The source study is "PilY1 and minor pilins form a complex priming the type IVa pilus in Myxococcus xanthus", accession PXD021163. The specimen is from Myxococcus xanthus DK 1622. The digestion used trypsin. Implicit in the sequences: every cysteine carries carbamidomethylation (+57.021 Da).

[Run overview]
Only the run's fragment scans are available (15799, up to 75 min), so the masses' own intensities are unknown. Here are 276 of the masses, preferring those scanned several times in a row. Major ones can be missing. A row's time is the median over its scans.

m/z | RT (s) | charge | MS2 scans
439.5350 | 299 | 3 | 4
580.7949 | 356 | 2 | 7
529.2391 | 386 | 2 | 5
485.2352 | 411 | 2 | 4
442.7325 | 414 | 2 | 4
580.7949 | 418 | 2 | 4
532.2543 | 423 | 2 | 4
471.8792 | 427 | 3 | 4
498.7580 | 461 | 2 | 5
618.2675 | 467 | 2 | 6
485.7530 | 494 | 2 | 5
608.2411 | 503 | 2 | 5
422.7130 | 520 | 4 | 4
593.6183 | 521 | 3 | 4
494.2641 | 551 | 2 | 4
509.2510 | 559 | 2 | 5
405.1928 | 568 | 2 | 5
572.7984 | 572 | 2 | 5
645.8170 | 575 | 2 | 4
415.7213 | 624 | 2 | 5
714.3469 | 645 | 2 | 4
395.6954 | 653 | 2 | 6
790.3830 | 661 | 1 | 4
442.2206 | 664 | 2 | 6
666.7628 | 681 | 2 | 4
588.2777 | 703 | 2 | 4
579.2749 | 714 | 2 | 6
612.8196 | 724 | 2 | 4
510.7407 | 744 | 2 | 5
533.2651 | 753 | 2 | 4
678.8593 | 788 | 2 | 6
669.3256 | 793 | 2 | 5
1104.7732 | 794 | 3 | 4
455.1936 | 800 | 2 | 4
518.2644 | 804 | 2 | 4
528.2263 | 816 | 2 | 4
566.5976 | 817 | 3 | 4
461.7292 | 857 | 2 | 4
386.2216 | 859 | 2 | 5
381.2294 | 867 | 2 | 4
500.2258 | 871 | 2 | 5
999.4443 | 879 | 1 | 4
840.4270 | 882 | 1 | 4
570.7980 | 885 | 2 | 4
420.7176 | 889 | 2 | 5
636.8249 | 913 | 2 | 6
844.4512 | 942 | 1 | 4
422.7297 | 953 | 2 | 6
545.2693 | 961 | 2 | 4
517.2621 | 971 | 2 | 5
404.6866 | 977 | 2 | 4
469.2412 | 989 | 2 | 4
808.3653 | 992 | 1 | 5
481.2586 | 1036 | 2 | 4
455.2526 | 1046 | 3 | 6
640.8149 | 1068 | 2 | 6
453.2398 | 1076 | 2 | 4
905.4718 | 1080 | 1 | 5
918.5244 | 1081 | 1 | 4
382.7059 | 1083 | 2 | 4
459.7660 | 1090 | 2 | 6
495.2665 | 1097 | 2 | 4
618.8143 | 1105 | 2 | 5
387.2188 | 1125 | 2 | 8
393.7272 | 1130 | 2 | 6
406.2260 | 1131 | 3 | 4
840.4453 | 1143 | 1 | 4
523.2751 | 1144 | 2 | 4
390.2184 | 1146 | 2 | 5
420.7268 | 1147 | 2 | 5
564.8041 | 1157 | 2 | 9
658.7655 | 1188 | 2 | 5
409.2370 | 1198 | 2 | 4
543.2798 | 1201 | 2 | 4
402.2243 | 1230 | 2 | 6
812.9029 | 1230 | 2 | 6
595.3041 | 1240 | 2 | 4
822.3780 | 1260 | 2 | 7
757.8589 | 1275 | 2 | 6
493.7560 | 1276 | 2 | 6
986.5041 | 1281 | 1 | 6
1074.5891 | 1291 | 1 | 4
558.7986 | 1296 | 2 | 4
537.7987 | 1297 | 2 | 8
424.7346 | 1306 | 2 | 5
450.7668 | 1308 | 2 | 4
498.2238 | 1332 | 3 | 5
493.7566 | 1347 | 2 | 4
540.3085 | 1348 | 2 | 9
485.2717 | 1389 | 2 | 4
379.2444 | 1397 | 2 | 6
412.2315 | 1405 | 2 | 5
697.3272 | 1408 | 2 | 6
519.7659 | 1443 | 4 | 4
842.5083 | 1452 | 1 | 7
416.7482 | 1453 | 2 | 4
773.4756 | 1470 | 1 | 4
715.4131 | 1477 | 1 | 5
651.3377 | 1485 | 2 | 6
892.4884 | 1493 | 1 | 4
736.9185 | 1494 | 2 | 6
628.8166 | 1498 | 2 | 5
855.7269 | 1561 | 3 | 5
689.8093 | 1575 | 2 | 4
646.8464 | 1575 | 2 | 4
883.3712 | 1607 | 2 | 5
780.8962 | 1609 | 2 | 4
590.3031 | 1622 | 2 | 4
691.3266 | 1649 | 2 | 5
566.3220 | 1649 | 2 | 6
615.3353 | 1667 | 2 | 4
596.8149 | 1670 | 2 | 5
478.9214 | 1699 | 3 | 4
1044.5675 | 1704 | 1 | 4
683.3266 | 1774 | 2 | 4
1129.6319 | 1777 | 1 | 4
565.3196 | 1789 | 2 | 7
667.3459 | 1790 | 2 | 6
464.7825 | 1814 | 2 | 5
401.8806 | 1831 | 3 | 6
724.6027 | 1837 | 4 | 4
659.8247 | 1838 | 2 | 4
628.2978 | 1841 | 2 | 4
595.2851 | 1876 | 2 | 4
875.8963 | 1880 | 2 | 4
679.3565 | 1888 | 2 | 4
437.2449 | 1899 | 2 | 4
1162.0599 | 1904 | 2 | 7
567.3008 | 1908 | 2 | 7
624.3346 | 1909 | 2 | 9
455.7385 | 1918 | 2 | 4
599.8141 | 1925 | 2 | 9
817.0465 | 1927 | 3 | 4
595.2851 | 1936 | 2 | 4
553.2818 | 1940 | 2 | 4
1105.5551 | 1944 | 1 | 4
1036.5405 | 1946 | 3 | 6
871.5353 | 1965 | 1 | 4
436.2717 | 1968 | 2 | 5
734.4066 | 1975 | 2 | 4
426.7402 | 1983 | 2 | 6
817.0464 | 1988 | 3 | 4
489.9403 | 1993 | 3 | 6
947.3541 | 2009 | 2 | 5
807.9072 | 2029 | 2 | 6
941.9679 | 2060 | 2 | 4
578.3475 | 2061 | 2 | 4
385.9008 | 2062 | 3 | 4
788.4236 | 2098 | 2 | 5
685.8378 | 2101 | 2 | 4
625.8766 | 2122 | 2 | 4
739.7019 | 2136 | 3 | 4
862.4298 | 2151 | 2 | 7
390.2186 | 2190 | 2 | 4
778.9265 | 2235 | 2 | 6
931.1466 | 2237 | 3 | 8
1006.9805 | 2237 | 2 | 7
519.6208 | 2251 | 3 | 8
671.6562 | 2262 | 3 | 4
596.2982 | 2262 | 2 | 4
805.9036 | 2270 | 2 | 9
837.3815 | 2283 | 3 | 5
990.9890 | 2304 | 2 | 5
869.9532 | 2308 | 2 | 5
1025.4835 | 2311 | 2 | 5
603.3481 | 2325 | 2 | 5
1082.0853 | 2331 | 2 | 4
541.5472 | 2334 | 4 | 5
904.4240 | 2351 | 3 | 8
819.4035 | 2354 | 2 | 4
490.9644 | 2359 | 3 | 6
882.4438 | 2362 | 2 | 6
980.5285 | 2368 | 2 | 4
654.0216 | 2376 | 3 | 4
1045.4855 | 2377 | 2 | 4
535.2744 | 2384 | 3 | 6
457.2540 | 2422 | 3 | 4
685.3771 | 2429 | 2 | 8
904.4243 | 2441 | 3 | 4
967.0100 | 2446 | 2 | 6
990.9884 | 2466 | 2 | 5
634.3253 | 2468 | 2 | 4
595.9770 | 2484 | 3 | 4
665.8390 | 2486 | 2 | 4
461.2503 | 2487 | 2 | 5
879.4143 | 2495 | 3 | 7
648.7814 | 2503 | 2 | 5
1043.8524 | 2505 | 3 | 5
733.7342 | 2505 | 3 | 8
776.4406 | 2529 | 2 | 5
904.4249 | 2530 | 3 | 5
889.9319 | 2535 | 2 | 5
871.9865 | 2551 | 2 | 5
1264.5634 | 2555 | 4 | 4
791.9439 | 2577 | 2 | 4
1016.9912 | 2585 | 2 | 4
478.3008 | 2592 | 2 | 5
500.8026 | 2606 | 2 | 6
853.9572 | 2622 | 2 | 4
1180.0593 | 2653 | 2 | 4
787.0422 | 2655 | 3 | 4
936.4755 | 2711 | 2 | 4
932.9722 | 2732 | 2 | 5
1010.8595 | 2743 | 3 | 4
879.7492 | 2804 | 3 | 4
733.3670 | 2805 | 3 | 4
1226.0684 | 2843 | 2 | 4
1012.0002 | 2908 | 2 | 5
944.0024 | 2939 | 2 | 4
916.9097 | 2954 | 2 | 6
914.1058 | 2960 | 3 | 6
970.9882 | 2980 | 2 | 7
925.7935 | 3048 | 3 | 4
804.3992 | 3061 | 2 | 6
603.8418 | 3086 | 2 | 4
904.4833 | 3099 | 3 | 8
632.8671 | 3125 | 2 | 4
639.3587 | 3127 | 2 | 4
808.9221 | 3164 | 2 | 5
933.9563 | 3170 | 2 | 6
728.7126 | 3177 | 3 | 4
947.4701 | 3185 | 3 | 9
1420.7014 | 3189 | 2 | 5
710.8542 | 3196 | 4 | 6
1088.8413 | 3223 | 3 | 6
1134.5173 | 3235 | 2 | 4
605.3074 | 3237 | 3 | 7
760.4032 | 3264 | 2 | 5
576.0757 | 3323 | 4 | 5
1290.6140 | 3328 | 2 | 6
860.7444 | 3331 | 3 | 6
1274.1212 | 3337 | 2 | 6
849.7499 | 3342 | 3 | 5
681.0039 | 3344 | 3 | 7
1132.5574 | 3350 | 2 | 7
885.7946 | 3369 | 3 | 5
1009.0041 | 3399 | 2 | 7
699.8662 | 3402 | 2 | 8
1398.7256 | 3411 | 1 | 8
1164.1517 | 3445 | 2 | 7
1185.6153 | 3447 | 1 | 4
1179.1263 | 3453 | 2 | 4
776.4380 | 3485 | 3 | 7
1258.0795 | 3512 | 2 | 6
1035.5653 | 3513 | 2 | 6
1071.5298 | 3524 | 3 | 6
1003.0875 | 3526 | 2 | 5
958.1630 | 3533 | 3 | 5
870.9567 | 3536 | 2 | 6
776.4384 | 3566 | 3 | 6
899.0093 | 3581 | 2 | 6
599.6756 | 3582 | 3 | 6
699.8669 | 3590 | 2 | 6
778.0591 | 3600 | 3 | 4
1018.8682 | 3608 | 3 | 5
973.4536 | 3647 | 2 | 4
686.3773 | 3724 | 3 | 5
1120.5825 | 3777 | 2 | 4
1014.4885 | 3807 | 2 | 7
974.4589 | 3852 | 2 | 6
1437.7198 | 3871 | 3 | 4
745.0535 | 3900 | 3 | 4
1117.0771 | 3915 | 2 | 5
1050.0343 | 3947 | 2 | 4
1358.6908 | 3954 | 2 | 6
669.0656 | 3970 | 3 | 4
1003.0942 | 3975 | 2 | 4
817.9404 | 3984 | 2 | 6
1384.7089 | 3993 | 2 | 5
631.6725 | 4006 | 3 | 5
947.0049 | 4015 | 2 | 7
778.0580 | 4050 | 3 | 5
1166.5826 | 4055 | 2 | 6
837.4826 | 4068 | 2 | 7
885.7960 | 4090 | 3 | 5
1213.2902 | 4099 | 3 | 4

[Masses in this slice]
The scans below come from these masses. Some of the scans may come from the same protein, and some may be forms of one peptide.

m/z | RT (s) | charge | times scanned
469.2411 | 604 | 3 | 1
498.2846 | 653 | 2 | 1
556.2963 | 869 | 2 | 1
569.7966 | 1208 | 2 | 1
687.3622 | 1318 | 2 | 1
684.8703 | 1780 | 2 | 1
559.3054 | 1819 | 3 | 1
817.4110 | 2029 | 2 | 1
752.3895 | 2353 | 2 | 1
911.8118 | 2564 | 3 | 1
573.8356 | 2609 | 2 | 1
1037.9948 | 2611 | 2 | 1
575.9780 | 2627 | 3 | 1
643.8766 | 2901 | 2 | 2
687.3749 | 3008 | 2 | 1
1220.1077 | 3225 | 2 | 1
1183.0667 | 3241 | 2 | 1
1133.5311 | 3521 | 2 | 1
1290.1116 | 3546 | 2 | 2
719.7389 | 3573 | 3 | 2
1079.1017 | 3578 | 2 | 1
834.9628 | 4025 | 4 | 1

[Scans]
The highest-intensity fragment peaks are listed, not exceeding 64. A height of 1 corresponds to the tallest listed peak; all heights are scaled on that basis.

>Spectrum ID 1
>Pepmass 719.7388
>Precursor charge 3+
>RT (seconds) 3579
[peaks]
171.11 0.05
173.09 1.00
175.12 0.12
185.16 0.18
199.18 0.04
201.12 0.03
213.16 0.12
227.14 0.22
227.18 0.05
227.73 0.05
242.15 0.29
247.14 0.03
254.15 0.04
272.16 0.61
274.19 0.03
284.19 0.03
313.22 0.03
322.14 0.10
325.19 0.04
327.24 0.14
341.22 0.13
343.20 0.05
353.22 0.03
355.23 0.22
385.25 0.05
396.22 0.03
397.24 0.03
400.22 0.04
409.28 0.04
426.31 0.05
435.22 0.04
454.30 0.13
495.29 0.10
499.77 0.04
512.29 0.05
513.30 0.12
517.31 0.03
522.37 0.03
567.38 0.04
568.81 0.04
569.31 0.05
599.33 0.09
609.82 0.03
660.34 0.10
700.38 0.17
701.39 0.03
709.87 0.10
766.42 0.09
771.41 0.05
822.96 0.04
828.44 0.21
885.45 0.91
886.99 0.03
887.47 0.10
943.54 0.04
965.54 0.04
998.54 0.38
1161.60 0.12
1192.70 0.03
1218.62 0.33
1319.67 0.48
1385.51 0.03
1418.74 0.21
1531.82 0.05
Match: TAVLGAILVTGYLGGATSTHVR
Conf.: secure, 99%
Protein: DoxX family protein (MXAN_5520, Q1D110)
Assigned peaks:
y1	175.12
y2	274.19
y4	512.29
y5	599.33
y6	700.38
y7	771.41
y8	828.44
y9	885.45
y10	998.54
y10 2+	499.77
y11	1161.60
y12	1218.62
y12 2+	609.82
y13	1319.67
y13 2+	660.34
y14	1418.74
y14 2+	709.87
y15	1531.82
y15 2+	766.42
y16 2+	822.96
y18 2+	886.99
y19 2+	943.54
b2	173.09
b3	272.16
b4	385.25
b6	513.30
b3-H2O	254.15
b6-H2O	495.29
internal AV	171.11
internal VL-CO	185.16
internal IL-CO	199.18
internal VT	201.12
internal VL	213.16
internal IL	227.18
internal LGA	242.15
internal TGY	322.14
internal AVLG	341.22
internal LGAI	355.23
internal TGYL	435.22

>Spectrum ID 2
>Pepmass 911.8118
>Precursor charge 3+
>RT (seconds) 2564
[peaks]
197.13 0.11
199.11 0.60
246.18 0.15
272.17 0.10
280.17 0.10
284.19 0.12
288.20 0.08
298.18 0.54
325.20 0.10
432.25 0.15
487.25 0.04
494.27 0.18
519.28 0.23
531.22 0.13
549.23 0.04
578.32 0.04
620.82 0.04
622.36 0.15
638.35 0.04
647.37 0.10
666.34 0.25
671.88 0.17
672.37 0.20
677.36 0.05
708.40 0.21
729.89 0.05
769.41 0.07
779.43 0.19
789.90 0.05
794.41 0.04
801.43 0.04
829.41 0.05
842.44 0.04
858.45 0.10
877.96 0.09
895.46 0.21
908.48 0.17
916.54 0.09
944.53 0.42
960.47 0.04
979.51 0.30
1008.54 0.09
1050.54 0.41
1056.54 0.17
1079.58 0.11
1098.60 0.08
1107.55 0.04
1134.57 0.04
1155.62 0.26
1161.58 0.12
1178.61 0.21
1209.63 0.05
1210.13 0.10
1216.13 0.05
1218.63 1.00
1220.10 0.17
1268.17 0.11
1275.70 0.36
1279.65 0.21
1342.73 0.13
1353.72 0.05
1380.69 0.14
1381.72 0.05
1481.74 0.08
Match: TPVPARPPGAPGGPTTTQAAELFSGEVK
Conf.: secure, 99%
Protein: General secretion pathway protein D (gspD, Q1D9E0)
Assigned peaks:
y2	246.18
y4	432.25
y5	519.28
y6	666.34
y7	779.43
y8	908.48
y9	979.51
y10	1050.54
y11	1178.61
y12	1279.65
y13	1380.69
y14	1481.74
y15 2+	789.90
y18 2+	895.46
y22 2+	1056.54
y23 2+	1134.57
y25 2+	1218.63
y26 2+	1268.17
b2	199.11
b3	298.18
b6	622.36
b10	944.53
b12	1098.60
b13	1155.62
b13 2+	578.32
b15	1353.72
b15 2+	677.36
b18 2+	842.44
b19 2+	877.96
y11-NH3	1161.58
y25-H2O 2+	1209.63
y25-NH3 2+	1210.13
b3-H2O	280.17
b17-H2O 2+	769.41
a10	916.54
internal PV	197.13
internal PAR	325.20

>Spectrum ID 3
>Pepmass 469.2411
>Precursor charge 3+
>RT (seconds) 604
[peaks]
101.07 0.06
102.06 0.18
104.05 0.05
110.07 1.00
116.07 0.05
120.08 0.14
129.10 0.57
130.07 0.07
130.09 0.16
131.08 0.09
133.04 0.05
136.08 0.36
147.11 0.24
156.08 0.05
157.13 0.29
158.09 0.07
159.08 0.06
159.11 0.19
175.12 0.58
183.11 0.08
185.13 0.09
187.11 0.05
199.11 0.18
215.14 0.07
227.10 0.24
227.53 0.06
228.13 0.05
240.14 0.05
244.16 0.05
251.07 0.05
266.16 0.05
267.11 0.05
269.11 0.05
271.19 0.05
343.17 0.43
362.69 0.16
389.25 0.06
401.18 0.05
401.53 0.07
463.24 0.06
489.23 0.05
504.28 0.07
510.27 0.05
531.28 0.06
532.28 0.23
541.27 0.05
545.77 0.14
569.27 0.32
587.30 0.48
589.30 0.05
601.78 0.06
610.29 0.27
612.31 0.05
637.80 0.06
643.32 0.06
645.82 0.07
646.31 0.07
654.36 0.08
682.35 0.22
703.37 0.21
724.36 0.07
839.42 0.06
Match: RADPELHGFAHR
Conf.: probable, 90%
Protein: Uncharacterized protein (MXAN_0144, Q1DFZ6)
Assigned peaks:
y1	175.12
y5	587.30
y6	724.36
y6 2+	362.69
y9 2+	532.28
b3	343.17
b5	569.27
b6	682.35
y1-NH3	158.09
a5	541.27
a6	654.36
prec-H2O 3+	463.24
internal PE-CO	199.11
internal PE	227.10
imm. E	102.06
imm. H	110.07
imm. F	120.08

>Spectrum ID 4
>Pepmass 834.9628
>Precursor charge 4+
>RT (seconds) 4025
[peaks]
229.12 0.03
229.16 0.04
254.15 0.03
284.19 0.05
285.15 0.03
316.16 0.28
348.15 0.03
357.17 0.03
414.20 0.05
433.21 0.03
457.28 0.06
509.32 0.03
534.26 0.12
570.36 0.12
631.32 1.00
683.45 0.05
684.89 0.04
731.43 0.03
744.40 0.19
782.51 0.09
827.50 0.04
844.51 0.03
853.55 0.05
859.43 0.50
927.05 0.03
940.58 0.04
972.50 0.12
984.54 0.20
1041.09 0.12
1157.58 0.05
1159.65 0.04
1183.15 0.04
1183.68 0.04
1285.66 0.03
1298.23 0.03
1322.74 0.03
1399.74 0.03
Match: TNKLIIVASPAAFERIQDIVGQIDIPTSGGGR
Conf.: secure, 99%
Protein: General secretion pathway protein D (gspD, Q1D9E0)
Assigned peaks:
y5	433.21
y6	534.26
y7	631.32
y7 2+	316.16
y8	744.40
y9	859.43
y10	972.50
y12	1157.58
b4	457.28
b5	570.36
b6	683.45
b7	782.51
b8	853.55
b9	940.58
b17 2+	927.05
b18 2+	984.54
b19 2+	1041.09
b22 2+	1183.15
internal DI	229.12
internal VGQ	285.15
internal AFE	348.15
internal IQD	357.17
internal GQID	414.20

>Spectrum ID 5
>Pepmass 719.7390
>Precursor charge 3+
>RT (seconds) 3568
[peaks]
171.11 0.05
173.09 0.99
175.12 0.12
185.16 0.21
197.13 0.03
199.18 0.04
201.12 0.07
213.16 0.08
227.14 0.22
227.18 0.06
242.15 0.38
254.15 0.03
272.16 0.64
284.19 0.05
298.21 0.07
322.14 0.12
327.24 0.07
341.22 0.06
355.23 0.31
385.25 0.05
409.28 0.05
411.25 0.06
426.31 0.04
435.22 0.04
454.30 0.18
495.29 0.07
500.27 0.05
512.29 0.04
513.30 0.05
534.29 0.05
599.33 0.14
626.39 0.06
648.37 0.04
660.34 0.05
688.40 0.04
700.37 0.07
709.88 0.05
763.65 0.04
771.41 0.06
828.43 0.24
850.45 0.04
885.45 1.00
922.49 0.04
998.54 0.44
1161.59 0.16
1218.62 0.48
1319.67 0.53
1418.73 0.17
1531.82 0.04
The same precursor as scan 1 and at about the same time. Recurring here: scan 1's y10, y11, y12, y13, y13 2+, y14, y14 2+ and y15.
Match: TAVLGAILVTGYLGGATSTHVR
Conf.: secure, 99%
Protein: DoxX family protein (MXAN_5520, Q1D110)
Assigned peaks:
y1	175.12
y3	411.25
y4	512.29
y5	599.33
y6	700.37
y7	771.41
y8	828.43
y9	885.45
y10	998.54
y11	1161.59
y12	1218.62
y13	1319.67
y13 2+	660.34
y14	1418.73
y14 2+	709.88
y15	1531.82
b2	173.09
b3	272.16
b4	385.25
b6	513.30
b7	626.39
b3-H2O	254.15
b6-H2O	495.29
internal AV	171.11
internal VL-CO	185.16
internal IL-CO	199.18
internal VT	201.12
internal VL	213.16
internal IL	227.18
internal LGA	242.15
internal AIL	298.21
internal TGY	322.14
internal AVLG	341.22
internal LGAI	355.23
internal TGYL	435.22

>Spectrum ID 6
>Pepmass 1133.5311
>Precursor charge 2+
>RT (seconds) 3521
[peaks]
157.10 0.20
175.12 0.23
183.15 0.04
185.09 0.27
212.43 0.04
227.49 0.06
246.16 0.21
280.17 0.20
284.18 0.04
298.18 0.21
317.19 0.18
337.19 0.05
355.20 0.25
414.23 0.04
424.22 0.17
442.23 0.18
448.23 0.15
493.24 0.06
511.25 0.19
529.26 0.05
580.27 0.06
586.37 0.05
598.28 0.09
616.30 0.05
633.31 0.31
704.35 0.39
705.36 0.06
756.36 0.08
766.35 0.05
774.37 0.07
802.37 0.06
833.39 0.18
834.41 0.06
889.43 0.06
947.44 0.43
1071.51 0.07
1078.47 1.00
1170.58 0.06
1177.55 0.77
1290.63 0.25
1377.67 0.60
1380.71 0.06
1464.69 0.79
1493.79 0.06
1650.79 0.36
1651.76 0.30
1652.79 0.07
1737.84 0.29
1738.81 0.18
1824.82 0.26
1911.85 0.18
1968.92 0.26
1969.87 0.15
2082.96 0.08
Match: SPLGSSSWSSLVMNEAGQMAAR
Conf.: secure, 99%
Protein: MYXO-CTERM domain-containing protein (MXAN_5453, Q1D177)
Assigned peaks:
y1	175.12
y2	246.16
y3	317.19
y4	448.23
y6	633.31
y7	704.35
y8	833.39
y9	947.44
y10	1078.47
y11	1177.55
y12	1290.63
y13	1377.67
y14	1464.69
y15	1650.79
y17	1824.82
y18	1911.85
y19	1968.92
b2	185.09
b3	298.18
b4	355.20
b5	442.23
b6	529.26
b7	616.30
b8	802.37
y11-H2O 2+	580.27
b3-H2O	280.17
b4-H2O	337.19
b5-H2O	424.22
b6-H2O	511.25
b7-H2O	598.28
b11-H2O	1071.51
b12-H2O	1170.58
a2	157.10
a5	414.23

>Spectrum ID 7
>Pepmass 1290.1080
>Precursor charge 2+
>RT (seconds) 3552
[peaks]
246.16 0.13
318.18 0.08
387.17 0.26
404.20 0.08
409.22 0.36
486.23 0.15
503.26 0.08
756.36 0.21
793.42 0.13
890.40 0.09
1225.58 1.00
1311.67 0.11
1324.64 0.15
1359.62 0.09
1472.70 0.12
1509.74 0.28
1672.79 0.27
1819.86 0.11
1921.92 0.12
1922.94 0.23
Match: QQFVEQFYGQVPGYDVAVDFSR
Conf.: probable, 90%
Protein: General secretion pathway protein D (gspD, Q1D9E0)
Assigned peaks:
y3	409.22
y7	793.42
y11	1225.58
y12	1324.64
y14	1509.74
y15	1672.79
y16	1819.86
b3	404.20
b4	503.26
b3-NH3	387.17
b4-NH3	486.23
b7-NH3	890.40

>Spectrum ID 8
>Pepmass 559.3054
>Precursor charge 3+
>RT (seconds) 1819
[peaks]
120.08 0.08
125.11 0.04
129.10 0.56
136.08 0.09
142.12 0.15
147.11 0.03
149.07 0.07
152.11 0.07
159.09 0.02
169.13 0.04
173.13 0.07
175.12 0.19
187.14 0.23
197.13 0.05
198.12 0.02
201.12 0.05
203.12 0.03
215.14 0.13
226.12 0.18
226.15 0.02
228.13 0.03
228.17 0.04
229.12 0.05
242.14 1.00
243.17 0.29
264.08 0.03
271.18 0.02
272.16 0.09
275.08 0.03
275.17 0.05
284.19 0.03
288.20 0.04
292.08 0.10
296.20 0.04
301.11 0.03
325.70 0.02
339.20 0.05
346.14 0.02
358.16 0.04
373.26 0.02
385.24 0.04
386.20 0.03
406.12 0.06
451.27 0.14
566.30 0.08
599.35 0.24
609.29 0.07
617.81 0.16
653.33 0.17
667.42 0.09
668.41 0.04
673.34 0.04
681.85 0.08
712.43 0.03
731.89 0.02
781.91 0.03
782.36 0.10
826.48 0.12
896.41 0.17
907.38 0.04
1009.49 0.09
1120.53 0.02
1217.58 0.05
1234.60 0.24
Match: LTVKPQINESDYIR
Conf.: secure, 99%
Protein: General secretion pathway protein D (gspD, Q1D9E0)
Assigned peaks:
y1	175.12
y2	288.20
y3	451.27
y4	566.30
y5	653.33
y6	782.36
y7	896.41
y8	1009.49
y10	1234.60
y10 2+	617.81
y11 2+	681.85
y13 2+	781.91
b2	215.14
b6	667.42
y2-NH3	271.18
y9-NH3	1120.53
y10-NH3	1217.58
y10-NH3 2+	609.29
y11-NH3 2+	673.34
b2-H2O	197.13
b3-H2O	296.20
b6-NH3 2+	325.70
a2	187.14
internal PQI	339.20
imm. Y	136.08

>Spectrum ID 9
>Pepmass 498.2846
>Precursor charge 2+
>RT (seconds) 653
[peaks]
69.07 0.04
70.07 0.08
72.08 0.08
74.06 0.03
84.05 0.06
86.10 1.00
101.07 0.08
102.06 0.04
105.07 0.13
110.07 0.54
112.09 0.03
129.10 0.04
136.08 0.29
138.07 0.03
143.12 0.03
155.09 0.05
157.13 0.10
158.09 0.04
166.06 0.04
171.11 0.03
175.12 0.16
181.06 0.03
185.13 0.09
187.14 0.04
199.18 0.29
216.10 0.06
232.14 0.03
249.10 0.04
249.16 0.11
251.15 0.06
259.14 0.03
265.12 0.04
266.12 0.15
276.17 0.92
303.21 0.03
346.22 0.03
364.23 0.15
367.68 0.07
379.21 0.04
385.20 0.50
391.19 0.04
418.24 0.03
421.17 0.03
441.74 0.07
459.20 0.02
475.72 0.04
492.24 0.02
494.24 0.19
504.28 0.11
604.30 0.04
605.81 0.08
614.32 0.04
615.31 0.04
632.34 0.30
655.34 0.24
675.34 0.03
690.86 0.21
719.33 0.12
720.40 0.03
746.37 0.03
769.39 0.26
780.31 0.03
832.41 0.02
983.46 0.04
Match: IIHQLDTR
Conf.: secure, 99%
Protein: General secretion pathway protein D (gspD, Q1D9E0)
Assigned peaks:
y1	175.12
y2	276.17
y3	391.19
y4	504.28
y5	632.34
y6	769.39
y6 2+	385.20
y7 2+	441.74
b3	364.23
b6	720.40
y1-NH3	158.09
y2-NH3	259.14
y5-H2O	614.32
y5-NH3	615.31
b3-H2O	346.22
a2	199.18
internal IH	251.15
internal HQ	266.12
internal IHQ	379.21
internal HQLD	494.24
imm. T	74.06
imm. Q-NH3	84.05
imm. L/I	86.10
imm. Q	101.07
imm. H	110.07
imm. R-NH3	112.09

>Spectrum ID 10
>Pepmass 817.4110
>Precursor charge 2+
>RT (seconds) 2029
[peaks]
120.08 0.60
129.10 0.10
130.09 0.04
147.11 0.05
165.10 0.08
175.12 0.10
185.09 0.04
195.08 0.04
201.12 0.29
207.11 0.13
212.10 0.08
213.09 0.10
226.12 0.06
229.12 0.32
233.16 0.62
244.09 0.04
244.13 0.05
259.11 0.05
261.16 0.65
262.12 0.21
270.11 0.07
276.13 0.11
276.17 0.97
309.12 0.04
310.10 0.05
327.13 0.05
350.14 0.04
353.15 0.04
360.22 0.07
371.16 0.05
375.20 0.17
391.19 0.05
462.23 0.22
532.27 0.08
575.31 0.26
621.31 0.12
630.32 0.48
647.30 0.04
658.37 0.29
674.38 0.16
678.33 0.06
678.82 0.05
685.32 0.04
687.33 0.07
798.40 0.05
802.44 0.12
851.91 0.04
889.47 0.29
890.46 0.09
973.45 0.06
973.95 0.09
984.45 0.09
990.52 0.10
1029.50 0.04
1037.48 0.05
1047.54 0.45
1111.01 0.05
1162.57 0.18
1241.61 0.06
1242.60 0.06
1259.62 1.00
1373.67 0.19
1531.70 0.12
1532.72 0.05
Match: IFNPDGTSQVIADTR
Conf.: secure, 99%
Protein: MYXO-CTERM domain-containing protein (MXAN_5453, Q1D177)
Assigned peaks:
y1	175.12
y2	276.17
y3	391.19
y4	462.23
y5	575.31
y6	674.38
y7	802.44
y8	889.47
y9	990.52
y10	1047.54
y11	1162.57
y12	1259.62
y12 2+	630.32
y13	1373.67
y13 2+	687.33
b2	261.16
b3	375.20
y12-H2O	1241.61
y12-NH3	1242.60
y12-H2O 2+	621.31
y13-H2O 2+	678.33
y13-NH3 2+	678.82
a2	233.16
internal PD-CO	185.09
internal NP	212.10
internal PD	213.09
internal FN	262.12
internal PDG	270.11
internal NPD	327.13
internal PDGT	371.16
imm. F	120.08

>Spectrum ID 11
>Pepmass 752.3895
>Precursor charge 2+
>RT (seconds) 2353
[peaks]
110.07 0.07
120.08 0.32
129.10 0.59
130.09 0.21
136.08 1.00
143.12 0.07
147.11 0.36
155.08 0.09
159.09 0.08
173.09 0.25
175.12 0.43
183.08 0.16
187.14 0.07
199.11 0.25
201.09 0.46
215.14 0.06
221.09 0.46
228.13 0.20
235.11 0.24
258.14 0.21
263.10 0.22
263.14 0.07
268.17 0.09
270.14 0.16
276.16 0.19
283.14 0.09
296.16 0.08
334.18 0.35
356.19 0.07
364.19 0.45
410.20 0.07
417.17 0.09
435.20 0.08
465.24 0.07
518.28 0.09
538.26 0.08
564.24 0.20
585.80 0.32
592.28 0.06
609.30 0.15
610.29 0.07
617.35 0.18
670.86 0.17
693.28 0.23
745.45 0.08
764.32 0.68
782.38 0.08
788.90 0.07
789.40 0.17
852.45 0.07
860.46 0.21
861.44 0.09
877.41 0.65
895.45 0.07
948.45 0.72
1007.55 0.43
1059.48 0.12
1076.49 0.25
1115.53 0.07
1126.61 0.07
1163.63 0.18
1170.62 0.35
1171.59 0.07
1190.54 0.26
Match: YGIYFDKVEIEK
Conf.: secure, 99%
Protein: General secretion pathway protein D (gspD, Q1D9E0)
Assigned peaks:
y1	147.11
y4	518.28
y5	617.35
y6	745.45
y7	860.46
y8	1007.55
y9	1170.62
y9 2+	585.80
y11 2+	670.86
b2	221.09
b3	334.18
b9	1115.53
y1-H2O	129.10
y1-NH3	130.09
y2-H2O	258.14
imm. F	120.08
imm. Y	136.08
Apparently also in the isolation window: EALNQALAEEMER, 2+, precursor 752.36. Ions: y1 175.12, b2 201.09, y4 564.24, y5 693.28, y6 764.32, y7 877.41, y8 948.45, y10 1190.54

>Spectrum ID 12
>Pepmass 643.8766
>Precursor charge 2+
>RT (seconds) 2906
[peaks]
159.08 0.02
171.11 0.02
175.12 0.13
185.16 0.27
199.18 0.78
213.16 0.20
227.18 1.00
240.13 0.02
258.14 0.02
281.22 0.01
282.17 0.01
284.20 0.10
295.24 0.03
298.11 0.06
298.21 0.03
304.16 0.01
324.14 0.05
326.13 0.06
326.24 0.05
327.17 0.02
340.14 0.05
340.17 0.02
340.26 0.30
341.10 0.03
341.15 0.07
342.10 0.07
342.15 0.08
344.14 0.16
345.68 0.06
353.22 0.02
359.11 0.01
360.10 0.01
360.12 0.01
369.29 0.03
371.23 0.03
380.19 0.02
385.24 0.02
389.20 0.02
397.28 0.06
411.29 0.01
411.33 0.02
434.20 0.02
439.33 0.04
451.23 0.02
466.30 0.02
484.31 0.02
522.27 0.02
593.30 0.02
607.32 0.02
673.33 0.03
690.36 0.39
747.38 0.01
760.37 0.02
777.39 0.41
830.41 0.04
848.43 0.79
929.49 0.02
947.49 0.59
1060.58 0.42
Match: LIIVASPAAFER
Conf.: secure, 99%
Protein: General secretion pathway protein D (gspD, Q1D9E0)
Assigned peaks:
y1	175.12
y2	304.16
y3	451.23
y4	522.27
y5	593.30
y6	690.36
y6 2+	345.68
y7	777.39
y7 2+	389.20
y8	848.43
y9	947.49
y10	1060.58
b2	227.18
b3	340.26
b4	439.33
y3-NH3	434.20
y6-NH3	673.33
y7-NH3	760.37
y7-H2O 2+	380.19
y8-H2O	830.41
y9-H2O	929.49
a2	199.18
a4	411.33
internal AS	159.08
internal VA	171.11
internal IV-CO	185.16
internal IV	213.16
internal PAA	240.13
internal VAS	258.14
internal IVA	284.20
internal IIV	326.24
internal ASPA	327.17
internal IVAS	371.23
internal IIVA	397.28

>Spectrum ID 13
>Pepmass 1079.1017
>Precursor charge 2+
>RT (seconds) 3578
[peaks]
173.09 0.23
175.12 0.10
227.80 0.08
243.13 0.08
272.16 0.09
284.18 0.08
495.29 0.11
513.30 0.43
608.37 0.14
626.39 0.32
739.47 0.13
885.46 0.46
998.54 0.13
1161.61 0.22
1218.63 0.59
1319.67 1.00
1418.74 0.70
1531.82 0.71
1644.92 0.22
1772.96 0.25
Same neutral mass as scan 1, at another charge and at about the same time. The peaks in common include that scan's y1, y9, y10, y11, y12, y13, y14 and y15.
Match: TAVLGAILVTGYLGGATSTHVR
Conf.: secure, 99%
Protein: DoxX family protein (MXAN_5520, Q1D110)
Assigned peaks:
y1	175.12
y9	885.46
y10	998.54
y11	1161.61
y12	1218.63
y13	1319.67
y14	1418.74
y15	1531.82
y16	1644.92
y18	1772.96
b2	173.09
b3	272.16
b6	513.30
b7	626.39
b8	739.47
b6-H2O	495.29
b7-H2O	608.37

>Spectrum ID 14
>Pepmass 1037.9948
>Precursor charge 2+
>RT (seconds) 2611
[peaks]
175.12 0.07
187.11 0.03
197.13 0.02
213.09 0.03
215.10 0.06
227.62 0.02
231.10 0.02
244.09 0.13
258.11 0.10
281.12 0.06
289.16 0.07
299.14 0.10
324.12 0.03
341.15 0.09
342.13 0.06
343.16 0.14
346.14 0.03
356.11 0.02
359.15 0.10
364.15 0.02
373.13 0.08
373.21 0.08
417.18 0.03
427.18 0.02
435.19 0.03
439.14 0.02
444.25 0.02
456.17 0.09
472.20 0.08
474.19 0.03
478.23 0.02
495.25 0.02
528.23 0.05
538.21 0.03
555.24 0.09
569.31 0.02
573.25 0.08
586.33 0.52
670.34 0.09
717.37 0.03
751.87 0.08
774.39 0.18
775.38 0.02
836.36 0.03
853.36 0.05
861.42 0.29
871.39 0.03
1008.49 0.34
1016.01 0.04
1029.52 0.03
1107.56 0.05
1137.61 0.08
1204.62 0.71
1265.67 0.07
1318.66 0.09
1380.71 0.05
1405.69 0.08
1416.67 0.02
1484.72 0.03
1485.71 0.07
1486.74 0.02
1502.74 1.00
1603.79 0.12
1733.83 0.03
Match: VDQETPSNPVFSGMPSINR
Conf.: secure, 99%
Protein: MYXO-CTERM domain-containing protein (MXAN_5453, Q1D177)
Assigned peaks:
y1	175.12
y2	289.16
y5	586.33
y6	717.37
y7	774.39
y8	861.42
y9	1008.49
y10	1107.56
y11	1204.62
y12	1318.66
y13	1405.69
y14	1502.74
y14 2+	751.87
y15	1603.79
b2	215.10
b3	343.16
b4	472.20
b5	573.25
y5-NH3	569.31
y14-H2O	1484.72
y14-NH3	1485.71
b5-H2O	555.24
b8-H2O	853.36
a2	187.11
internal PV	197.13
internal ET-H2O	213.09
internal ET	231.10
internal DQ	244.09
internal QE	258.11
internal PSN-H2O	281.12
internal PSN	299.14
internal QET-H2O	341.15
internal QET	359.15
internal DQE	373.13
internal PSNPV	495.25

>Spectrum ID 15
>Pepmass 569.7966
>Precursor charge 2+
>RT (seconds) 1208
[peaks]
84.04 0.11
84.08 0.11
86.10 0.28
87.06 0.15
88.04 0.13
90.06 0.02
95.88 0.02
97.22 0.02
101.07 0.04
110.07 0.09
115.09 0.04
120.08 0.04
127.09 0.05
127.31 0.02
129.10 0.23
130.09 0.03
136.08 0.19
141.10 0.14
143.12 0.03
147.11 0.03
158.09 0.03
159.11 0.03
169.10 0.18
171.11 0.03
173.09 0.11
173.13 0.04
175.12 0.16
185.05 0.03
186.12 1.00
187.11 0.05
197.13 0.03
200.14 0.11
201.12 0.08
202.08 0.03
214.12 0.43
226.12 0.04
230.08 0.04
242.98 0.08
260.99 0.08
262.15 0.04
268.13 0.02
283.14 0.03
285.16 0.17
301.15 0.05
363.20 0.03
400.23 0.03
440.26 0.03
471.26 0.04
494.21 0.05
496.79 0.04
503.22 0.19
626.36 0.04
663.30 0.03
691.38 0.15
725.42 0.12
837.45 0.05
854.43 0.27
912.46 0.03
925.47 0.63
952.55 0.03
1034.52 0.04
Match: NVAYNTLTSR
Conf.: secure, 99%
Protein: Major facilitator family protein MmrA (mmrA, Q1CZY0)
Assigned peaks:
y1	175.12
y2	262.15
y3	363.20
y6	691.38
y7	854.43
y8	925.47
b2	214.12
b3	285.16
y1-NH3	158.09
b3-NH3	268.13
a1	87.06
a2	186.12
internal VA-CO	143.12
internal VA	171.11
imm. L/I	86.10
imm. Y	136.08

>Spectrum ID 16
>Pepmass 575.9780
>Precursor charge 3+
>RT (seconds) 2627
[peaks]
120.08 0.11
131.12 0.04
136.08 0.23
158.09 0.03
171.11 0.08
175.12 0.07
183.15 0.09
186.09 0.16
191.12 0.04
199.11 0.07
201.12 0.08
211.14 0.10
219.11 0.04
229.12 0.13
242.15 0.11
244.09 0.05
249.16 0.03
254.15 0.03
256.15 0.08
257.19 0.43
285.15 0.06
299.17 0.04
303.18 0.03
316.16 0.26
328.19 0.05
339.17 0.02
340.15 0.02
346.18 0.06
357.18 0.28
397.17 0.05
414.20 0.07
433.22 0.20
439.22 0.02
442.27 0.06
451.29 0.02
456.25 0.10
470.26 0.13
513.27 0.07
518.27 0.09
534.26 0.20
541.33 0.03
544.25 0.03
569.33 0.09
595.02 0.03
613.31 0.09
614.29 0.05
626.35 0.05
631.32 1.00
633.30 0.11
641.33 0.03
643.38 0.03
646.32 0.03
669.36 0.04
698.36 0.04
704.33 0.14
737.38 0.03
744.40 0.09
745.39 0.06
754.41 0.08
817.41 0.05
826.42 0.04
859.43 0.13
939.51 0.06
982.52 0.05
Against scan 4, this peptide measures about 1610.91 Da lighter. The peaks in common include that scan's y5, y6, y7, y7 2+, y8 and y9.
Match: IQDIVGQIDIPTSGGGR
Conf.: secure, 99%
Protein: General secretion pathway protein D (gspD, Q1D9E0)
Assigned peaks:
y1	175.12
y4	346.18
y5	433.22
y6	534.26
y7	631.32
y7 2+	316.16
y8	744.40
y9	859.43
b2	242.15
b3	357.18
b4	470.26
b5	569.33
b6	626.35
b7	754.41
b9	982.52
y1-NH3	158.09
y7-H2O	613.31
y7-NH3	614.29
b3-H2O	339.17
b3-NH3	340.15
b7-NH3	737.38
a4	442.27
a5	541.33
internal PT-CO	171.11
internal IP-CO	183.15
internal GQ	186.09
internal PT	199.11
internal DI-CO	201.12
internal IP	211.14
internal DI	229.12
internal QD	244.09
internal VGQ	285.15
internal GQI	299.17
internal DIV	328.19
internal GQID	414.20
internal QDIV	456.25

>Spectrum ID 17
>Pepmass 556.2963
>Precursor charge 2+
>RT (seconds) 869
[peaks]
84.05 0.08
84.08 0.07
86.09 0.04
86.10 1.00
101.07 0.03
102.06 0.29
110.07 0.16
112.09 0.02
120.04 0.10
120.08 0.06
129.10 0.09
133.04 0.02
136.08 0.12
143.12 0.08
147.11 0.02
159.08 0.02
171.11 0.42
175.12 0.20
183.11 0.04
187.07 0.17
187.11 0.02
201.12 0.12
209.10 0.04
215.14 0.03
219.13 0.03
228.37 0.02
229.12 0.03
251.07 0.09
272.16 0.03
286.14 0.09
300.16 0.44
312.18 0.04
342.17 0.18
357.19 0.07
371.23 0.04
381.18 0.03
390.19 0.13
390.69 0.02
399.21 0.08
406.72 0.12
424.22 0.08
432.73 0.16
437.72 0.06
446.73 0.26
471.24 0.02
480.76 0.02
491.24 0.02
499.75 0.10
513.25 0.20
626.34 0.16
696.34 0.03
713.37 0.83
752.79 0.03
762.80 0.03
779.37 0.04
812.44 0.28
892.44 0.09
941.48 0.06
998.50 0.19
Match: LGEVSLNSHR
Conf.: secure, 99%
Protein: MYXO-CTERM domain-containing protein (MXAN_5453, Q1D177)
Assigned peaks:
y1	175.12
y2	312.18
y3	399.21
y4	513.25
y5	626.34
y6	713.37
y6 2+	357.19
y7	812.44
y7 2+	406.72
y8	941.48
y8 2+	471.24
y9	998.50
y9 2+	499.75
b2	171.11
b3	300.16
y9-NH3 2+	491.24
a2	143.12
a3	272.16
internal GE-CO	159.08
internal SL-H2O	183.11
internal GE	187.07
internal VS	187.11
internal SL	201.12
internal EV	229.12
internal GEV	286.14
imm. E-H2O	84.05
imm. L/I	86.10
imm. E	102.06
imm. H	110.07
imm. R-NH3	112.09

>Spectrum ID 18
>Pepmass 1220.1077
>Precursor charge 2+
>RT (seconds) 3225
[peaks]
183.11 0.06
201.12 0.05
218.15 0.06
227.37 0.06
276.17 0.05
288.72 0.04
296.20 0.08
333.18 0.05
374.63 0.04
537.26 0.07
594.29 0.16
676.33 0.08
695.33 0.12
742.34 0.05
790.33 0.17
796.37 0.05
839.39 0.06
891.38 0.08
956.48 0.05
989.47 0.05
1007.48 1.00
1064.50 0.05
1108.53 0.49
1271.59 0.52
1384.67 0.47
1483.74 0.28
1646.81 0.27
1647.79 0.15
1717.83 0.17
Match: VTLSTGYAYVLYTPNTTGGFDAK
Conf.: secure, 99%
Protein: MYXO-CTERM domain-containing protein (MXAN_5453, Q1D177)
Assigned peaks:
y2	218.15
y3	333.18
y5	537.26
y6	594.29
y7	695.33
y8	796.37
y10	1007.48
y11	1108.53
y12	1271.59
y13	1384.67
y14	1483.74
y15	1646.81
y16	1717.83
b2	201.12
b9	956.48
y10-H2O	989.47
b2-H2O	183.11
b3-H2O	296.20

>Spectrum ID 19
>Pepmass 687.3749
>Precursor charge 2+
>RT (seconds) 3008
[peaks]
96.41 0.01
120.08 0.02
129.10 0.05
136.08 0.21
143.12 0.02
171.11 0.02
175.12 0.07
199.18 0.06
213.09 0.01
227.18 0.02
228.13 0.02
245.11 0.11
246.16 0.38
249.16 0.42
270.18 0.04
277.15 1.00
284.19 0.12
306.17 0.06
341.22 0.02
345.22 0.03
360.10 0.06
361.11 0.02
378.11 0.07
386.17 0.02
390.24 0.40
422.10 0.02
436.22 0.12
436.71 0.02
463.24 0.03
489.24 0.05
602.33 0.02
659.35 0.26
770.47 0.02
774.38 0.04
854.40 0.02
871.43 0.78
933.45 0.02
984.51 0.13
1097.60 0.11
Match: IYLLPDGLGADAR
Conf.: secure, 99%
Protein: MYXO-CTERM domain-containing protein (MXAN_5453, Q1D177)
Assigned peaks:
y1	175.12
y2	246.16
y5	489.24
y6	602.33
y7	659.35
y8	774.38
y9	871.43
y9 2+	436.22
y10	984.51
y11	1097.60
b2	277.15
b3	390.24
y9-NH3	854.40
a2	249.16
internal GL-CO	143.12
internal GL	171.11
internal LL-CO	199.18
internal PD	213.09
internal LL	227.18
internal GLG	228.13
imm. Y	136.08

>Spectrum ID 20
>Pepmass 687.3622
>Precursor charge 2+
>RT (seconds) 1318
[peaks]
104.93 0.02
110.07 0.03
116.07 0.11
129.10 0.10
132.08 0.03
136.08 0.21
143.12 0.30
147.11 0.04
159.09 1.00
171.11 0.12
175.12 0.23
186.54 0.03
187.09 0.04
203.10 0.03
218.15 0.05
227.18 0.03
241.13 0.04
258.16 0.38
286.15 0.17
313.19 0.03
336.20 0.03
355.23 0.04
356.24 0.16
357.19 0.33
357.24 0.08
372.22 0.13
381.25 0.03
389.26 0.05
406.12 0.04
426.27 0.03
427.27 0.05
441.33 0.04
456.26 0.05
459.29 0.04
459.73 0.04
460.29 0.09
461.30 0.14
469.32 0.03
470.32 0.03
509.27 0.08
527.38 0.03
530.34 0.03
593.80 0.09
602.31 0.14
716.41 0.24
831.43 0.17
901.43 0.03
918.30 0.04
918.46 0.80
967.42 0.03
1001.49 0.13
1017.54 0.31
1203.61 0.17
Match: AVWVSDGENLKR
Conf.: secure, 99%
Protein: MYXO-CTERM domain-containing protein (MXAN_5453, Q1D177)
Assigned peaks:
y1	175.12
y4	530.34
y6	716.41
y7	831.43
y8	918.46
y8 2+	459.73
y9	1017.54
y9 2+	509.27
y10	1203.61
y10 2+	602.31
b2	171.11
b3	357.19
b4	456.26
y8-NH3	901.43
y10-NH3 2+	593.80
a2	143.12
internal VW-CO	258.16
internal VW	286.15
imm. W	159.09

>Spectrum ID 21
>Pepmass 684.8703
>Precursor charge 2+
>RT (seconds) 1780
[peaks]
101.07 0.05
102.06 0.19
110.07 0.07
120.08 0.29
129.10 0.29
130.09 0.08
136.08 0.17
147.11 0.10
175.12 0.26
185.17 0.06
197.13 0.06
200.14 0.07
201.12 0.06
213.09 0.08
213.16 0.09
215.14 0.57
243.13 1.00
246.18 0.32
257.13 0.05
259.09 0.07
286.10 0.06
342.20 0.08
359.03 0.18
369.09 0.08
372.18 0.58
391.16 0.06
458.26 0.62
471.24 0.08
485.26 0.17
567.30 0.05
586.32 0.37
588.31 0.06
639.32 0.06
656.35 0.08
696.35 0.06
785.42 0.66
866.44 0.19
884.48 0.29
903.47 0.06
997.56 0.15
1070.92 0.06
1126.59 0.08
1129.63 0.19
Match: LEELVAQGAPDVK
Conf.: secure, 99%
Protein: Uncharacterized protein (MXAN_0144, Q1DFZ6)
Assigned peaks:
y1	147.11
y2	246.18
y4	458.26
y6	586.32
y8	785.42
y9	884.48
y10	997.56
b2	243.13
b3	372.18
b4	485.26
y1-H2O	129.10
y1-NH3	130.09
a2	215.14
internal LV-CO	185.17
internal PD	213.09
internal LV	213.16
internal AQG	257.13
internal EE	259.09
internal ELV	342.20
internal EELV	471.24
imm. Q	101.07
imm. E	102.06

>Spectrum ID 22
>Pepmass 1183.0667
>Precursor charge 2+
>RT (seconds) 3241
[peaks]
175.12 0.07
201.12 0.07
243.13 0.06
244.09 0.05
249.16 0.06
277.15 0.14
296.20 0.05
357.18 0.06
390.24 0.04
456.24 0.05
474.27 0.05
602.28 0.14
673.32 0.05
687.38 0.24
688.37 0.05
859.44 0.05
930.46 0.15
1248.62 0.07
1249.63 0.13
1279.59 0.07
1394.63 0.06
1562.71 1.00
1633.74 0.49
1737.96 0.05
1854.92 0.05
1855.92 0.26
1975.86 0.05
Match: YLLENVAPADFSDAGDAAAGLER
Conf.: secure, 99%
Protein: Uncharacterized protein (MXAN_0144, Q1DFZ6)
Assigned peaks:
y1	175.12
y4	474.27
y7	687.38
y9	859.44
y10	930.46
y13	1279.59
y14	1394.63
y16	1562.71
y17	1633.74
y20	1975.86
b2	277.15
b3	390.24
a2	249.16
internal LE	243.13
internal EN	244.09
internal LEN	357.18
internal LENV	456.24

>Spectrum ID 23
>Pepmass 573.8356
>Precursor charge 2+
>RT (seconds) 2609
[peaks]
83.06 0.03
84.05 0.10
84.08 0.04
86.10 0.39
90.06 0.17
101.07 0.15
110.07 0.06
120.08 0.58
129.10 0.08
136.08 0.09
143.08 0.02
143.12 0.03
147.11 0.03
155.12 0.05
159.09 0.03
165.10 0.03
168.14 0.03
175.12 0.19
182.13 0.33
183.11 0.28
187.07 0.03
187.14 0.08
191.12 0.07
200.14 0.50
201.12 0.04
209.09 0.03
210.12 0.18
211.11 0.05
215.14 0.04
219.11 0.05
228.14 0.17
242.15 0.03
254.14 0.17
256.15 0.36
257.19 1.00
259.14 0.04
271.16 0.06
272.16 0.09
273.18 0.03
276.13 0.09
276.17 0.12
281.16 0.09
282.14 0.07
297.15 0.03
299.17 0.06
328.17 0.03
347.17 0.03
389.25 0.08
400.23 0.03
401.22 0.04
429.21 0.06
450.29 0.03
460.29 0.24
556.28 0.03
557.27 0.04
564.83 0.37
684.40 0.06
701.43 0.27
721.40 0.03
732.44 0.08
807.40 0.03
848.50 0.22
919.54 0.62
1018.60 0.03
Match: QVAFQLAITR
Conf.: secure, 99%
Protein: MYXO-CTERM domain-containing protein (MXAN_5453, Q1D177)
Assigned peaks:
y1	175.12
y2	276.17
y3	389.25
y4	460.29
y6	701.43
y7	848.50
y8	919.54
y9	1018.60
b2	228.14
b3	299.17
y2-NH3	259.14
y6-NH3	684.40
b2-H2O	210.12
b2-NH3	211.11
b3-H2O	281.16
b3-NH3	282.14
b4-NH3	429.21
b5-H2O	556.28
b5-NH3	557.27
a1	101.07
a2	200.14
prec-H2O 2+	564.83
internal IT-CO	187.14
internal AF-CO	191.12
internal IT	215.14
internal AF	219.11
internal QL	242.15
internal FQ	276.13
internal AFQ	347.17
imm. Q-NH3	84.05
imm. L/I	86.10
imm. F	120.08

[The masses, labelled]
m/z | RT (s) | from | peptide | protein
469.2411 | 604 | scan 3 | RADPELHGFAHR | Uncharacterized protein (Q1DFZ6)
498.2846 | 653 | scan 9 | IIHQLDTR | gspD
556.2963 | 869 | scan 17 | LGEVSLNSHR | MYXO-CTERM domain-containing protein (Q1D177)
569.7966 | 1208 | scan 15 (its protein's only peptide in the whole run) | NVAYNTLTSR | mmrA (rests on one peptide)
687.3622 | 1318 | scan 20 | AVWVSDGENLKR | MYXO-CTERM domain-containing protein (Q1D177)
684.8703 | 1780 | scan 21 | LEELVAQGAPDVK | Uncharacterized protein (Q1DFZ6)
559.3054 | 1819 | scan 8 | LTVKPQINESDYIR | gspD
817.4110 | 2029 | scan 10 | IFNPDGTSQVIADTR | MYXO-CTERM domain-containing protein (Q1D177)
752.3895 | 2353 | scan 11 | YGIYFDKVEIEK | gspD
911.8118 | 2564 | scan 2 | TPVPARPPGAPGGPTTTQAAELFSGEVK | gspD
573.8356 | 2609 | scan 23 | QVAFQLAITR | MYXO-CTERM domain-containing protein (Q1D177)
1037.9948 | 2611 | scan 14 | VDQETPSNPVFSGMPSINR | MYXO-CTERM domain-containing protein (Q1D177)
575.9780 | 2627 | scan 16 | IQDIVGQIDIPTSGGGR | gspD
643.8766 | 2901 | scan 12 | LIIVASPAAFER | gspD
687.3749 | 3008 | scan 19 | IYLLPDGLGADAR | MYXO-CTERM domain-containing protein (Q1D177)
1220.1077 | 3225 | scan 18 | VTLSTGYAYVLYTPNTTGGFDAK | MYXO-CTERM domain-containing protein (Q1D177)
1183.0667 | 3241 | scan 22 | YLLENVAPADFSDAGDAAAGLER | Uncharacterized protein (Q1DFZ6)
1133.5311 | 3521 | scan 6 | SPLGSSSWSSLVMNEAGQMAAR | MYXO-CTERM domain-containing protein (Q1D177)
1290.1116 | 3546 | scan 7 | QQFVEQFYGQVPGYDVAVDFSR | gspD
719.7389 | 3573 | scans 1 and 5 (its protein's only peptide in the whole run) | TAVLGAILVTGYLGGATSTHVR | DoxX family protein (Q1D110) (rests on one peptide)
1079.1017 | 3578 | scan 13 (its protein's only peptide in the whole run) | TAVLGAILVTGYLGGATSTHVR | DoxX family protein (Q1D110) (rests on one peptide)
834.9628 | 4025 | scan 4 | TNKLIIVASPAAFERIQDIVGQIDIPTSGGGR | gspD

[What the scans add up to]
- Scans 2, 4, 7, 8, 9, 11, 12 and 16: 8 peptides of General secretion pathway protein D (gspD, Q1D9E0). These scans cover residues 68-79, 222-229, 307-338, 371-398, 606-619 and 726-747 of its 863 residues.
- Scans 3, 21 and 22: 3 peptides of Uncharacterized protein (MXAN_0144, Q1DFZ6). These scans cover residues 364-376 and 566-600 of its 910 residues.
- Scans 6, 10, 14, 17, 18, 19, 20 and 23: 8 peptides of MYXO-CTERM domain-containing protein (MXAN_5453, Q1D177). These scans cover residues 128-137, 154-176, 210-254, 302-316, 412-423 and 440-458 of its 605 residues.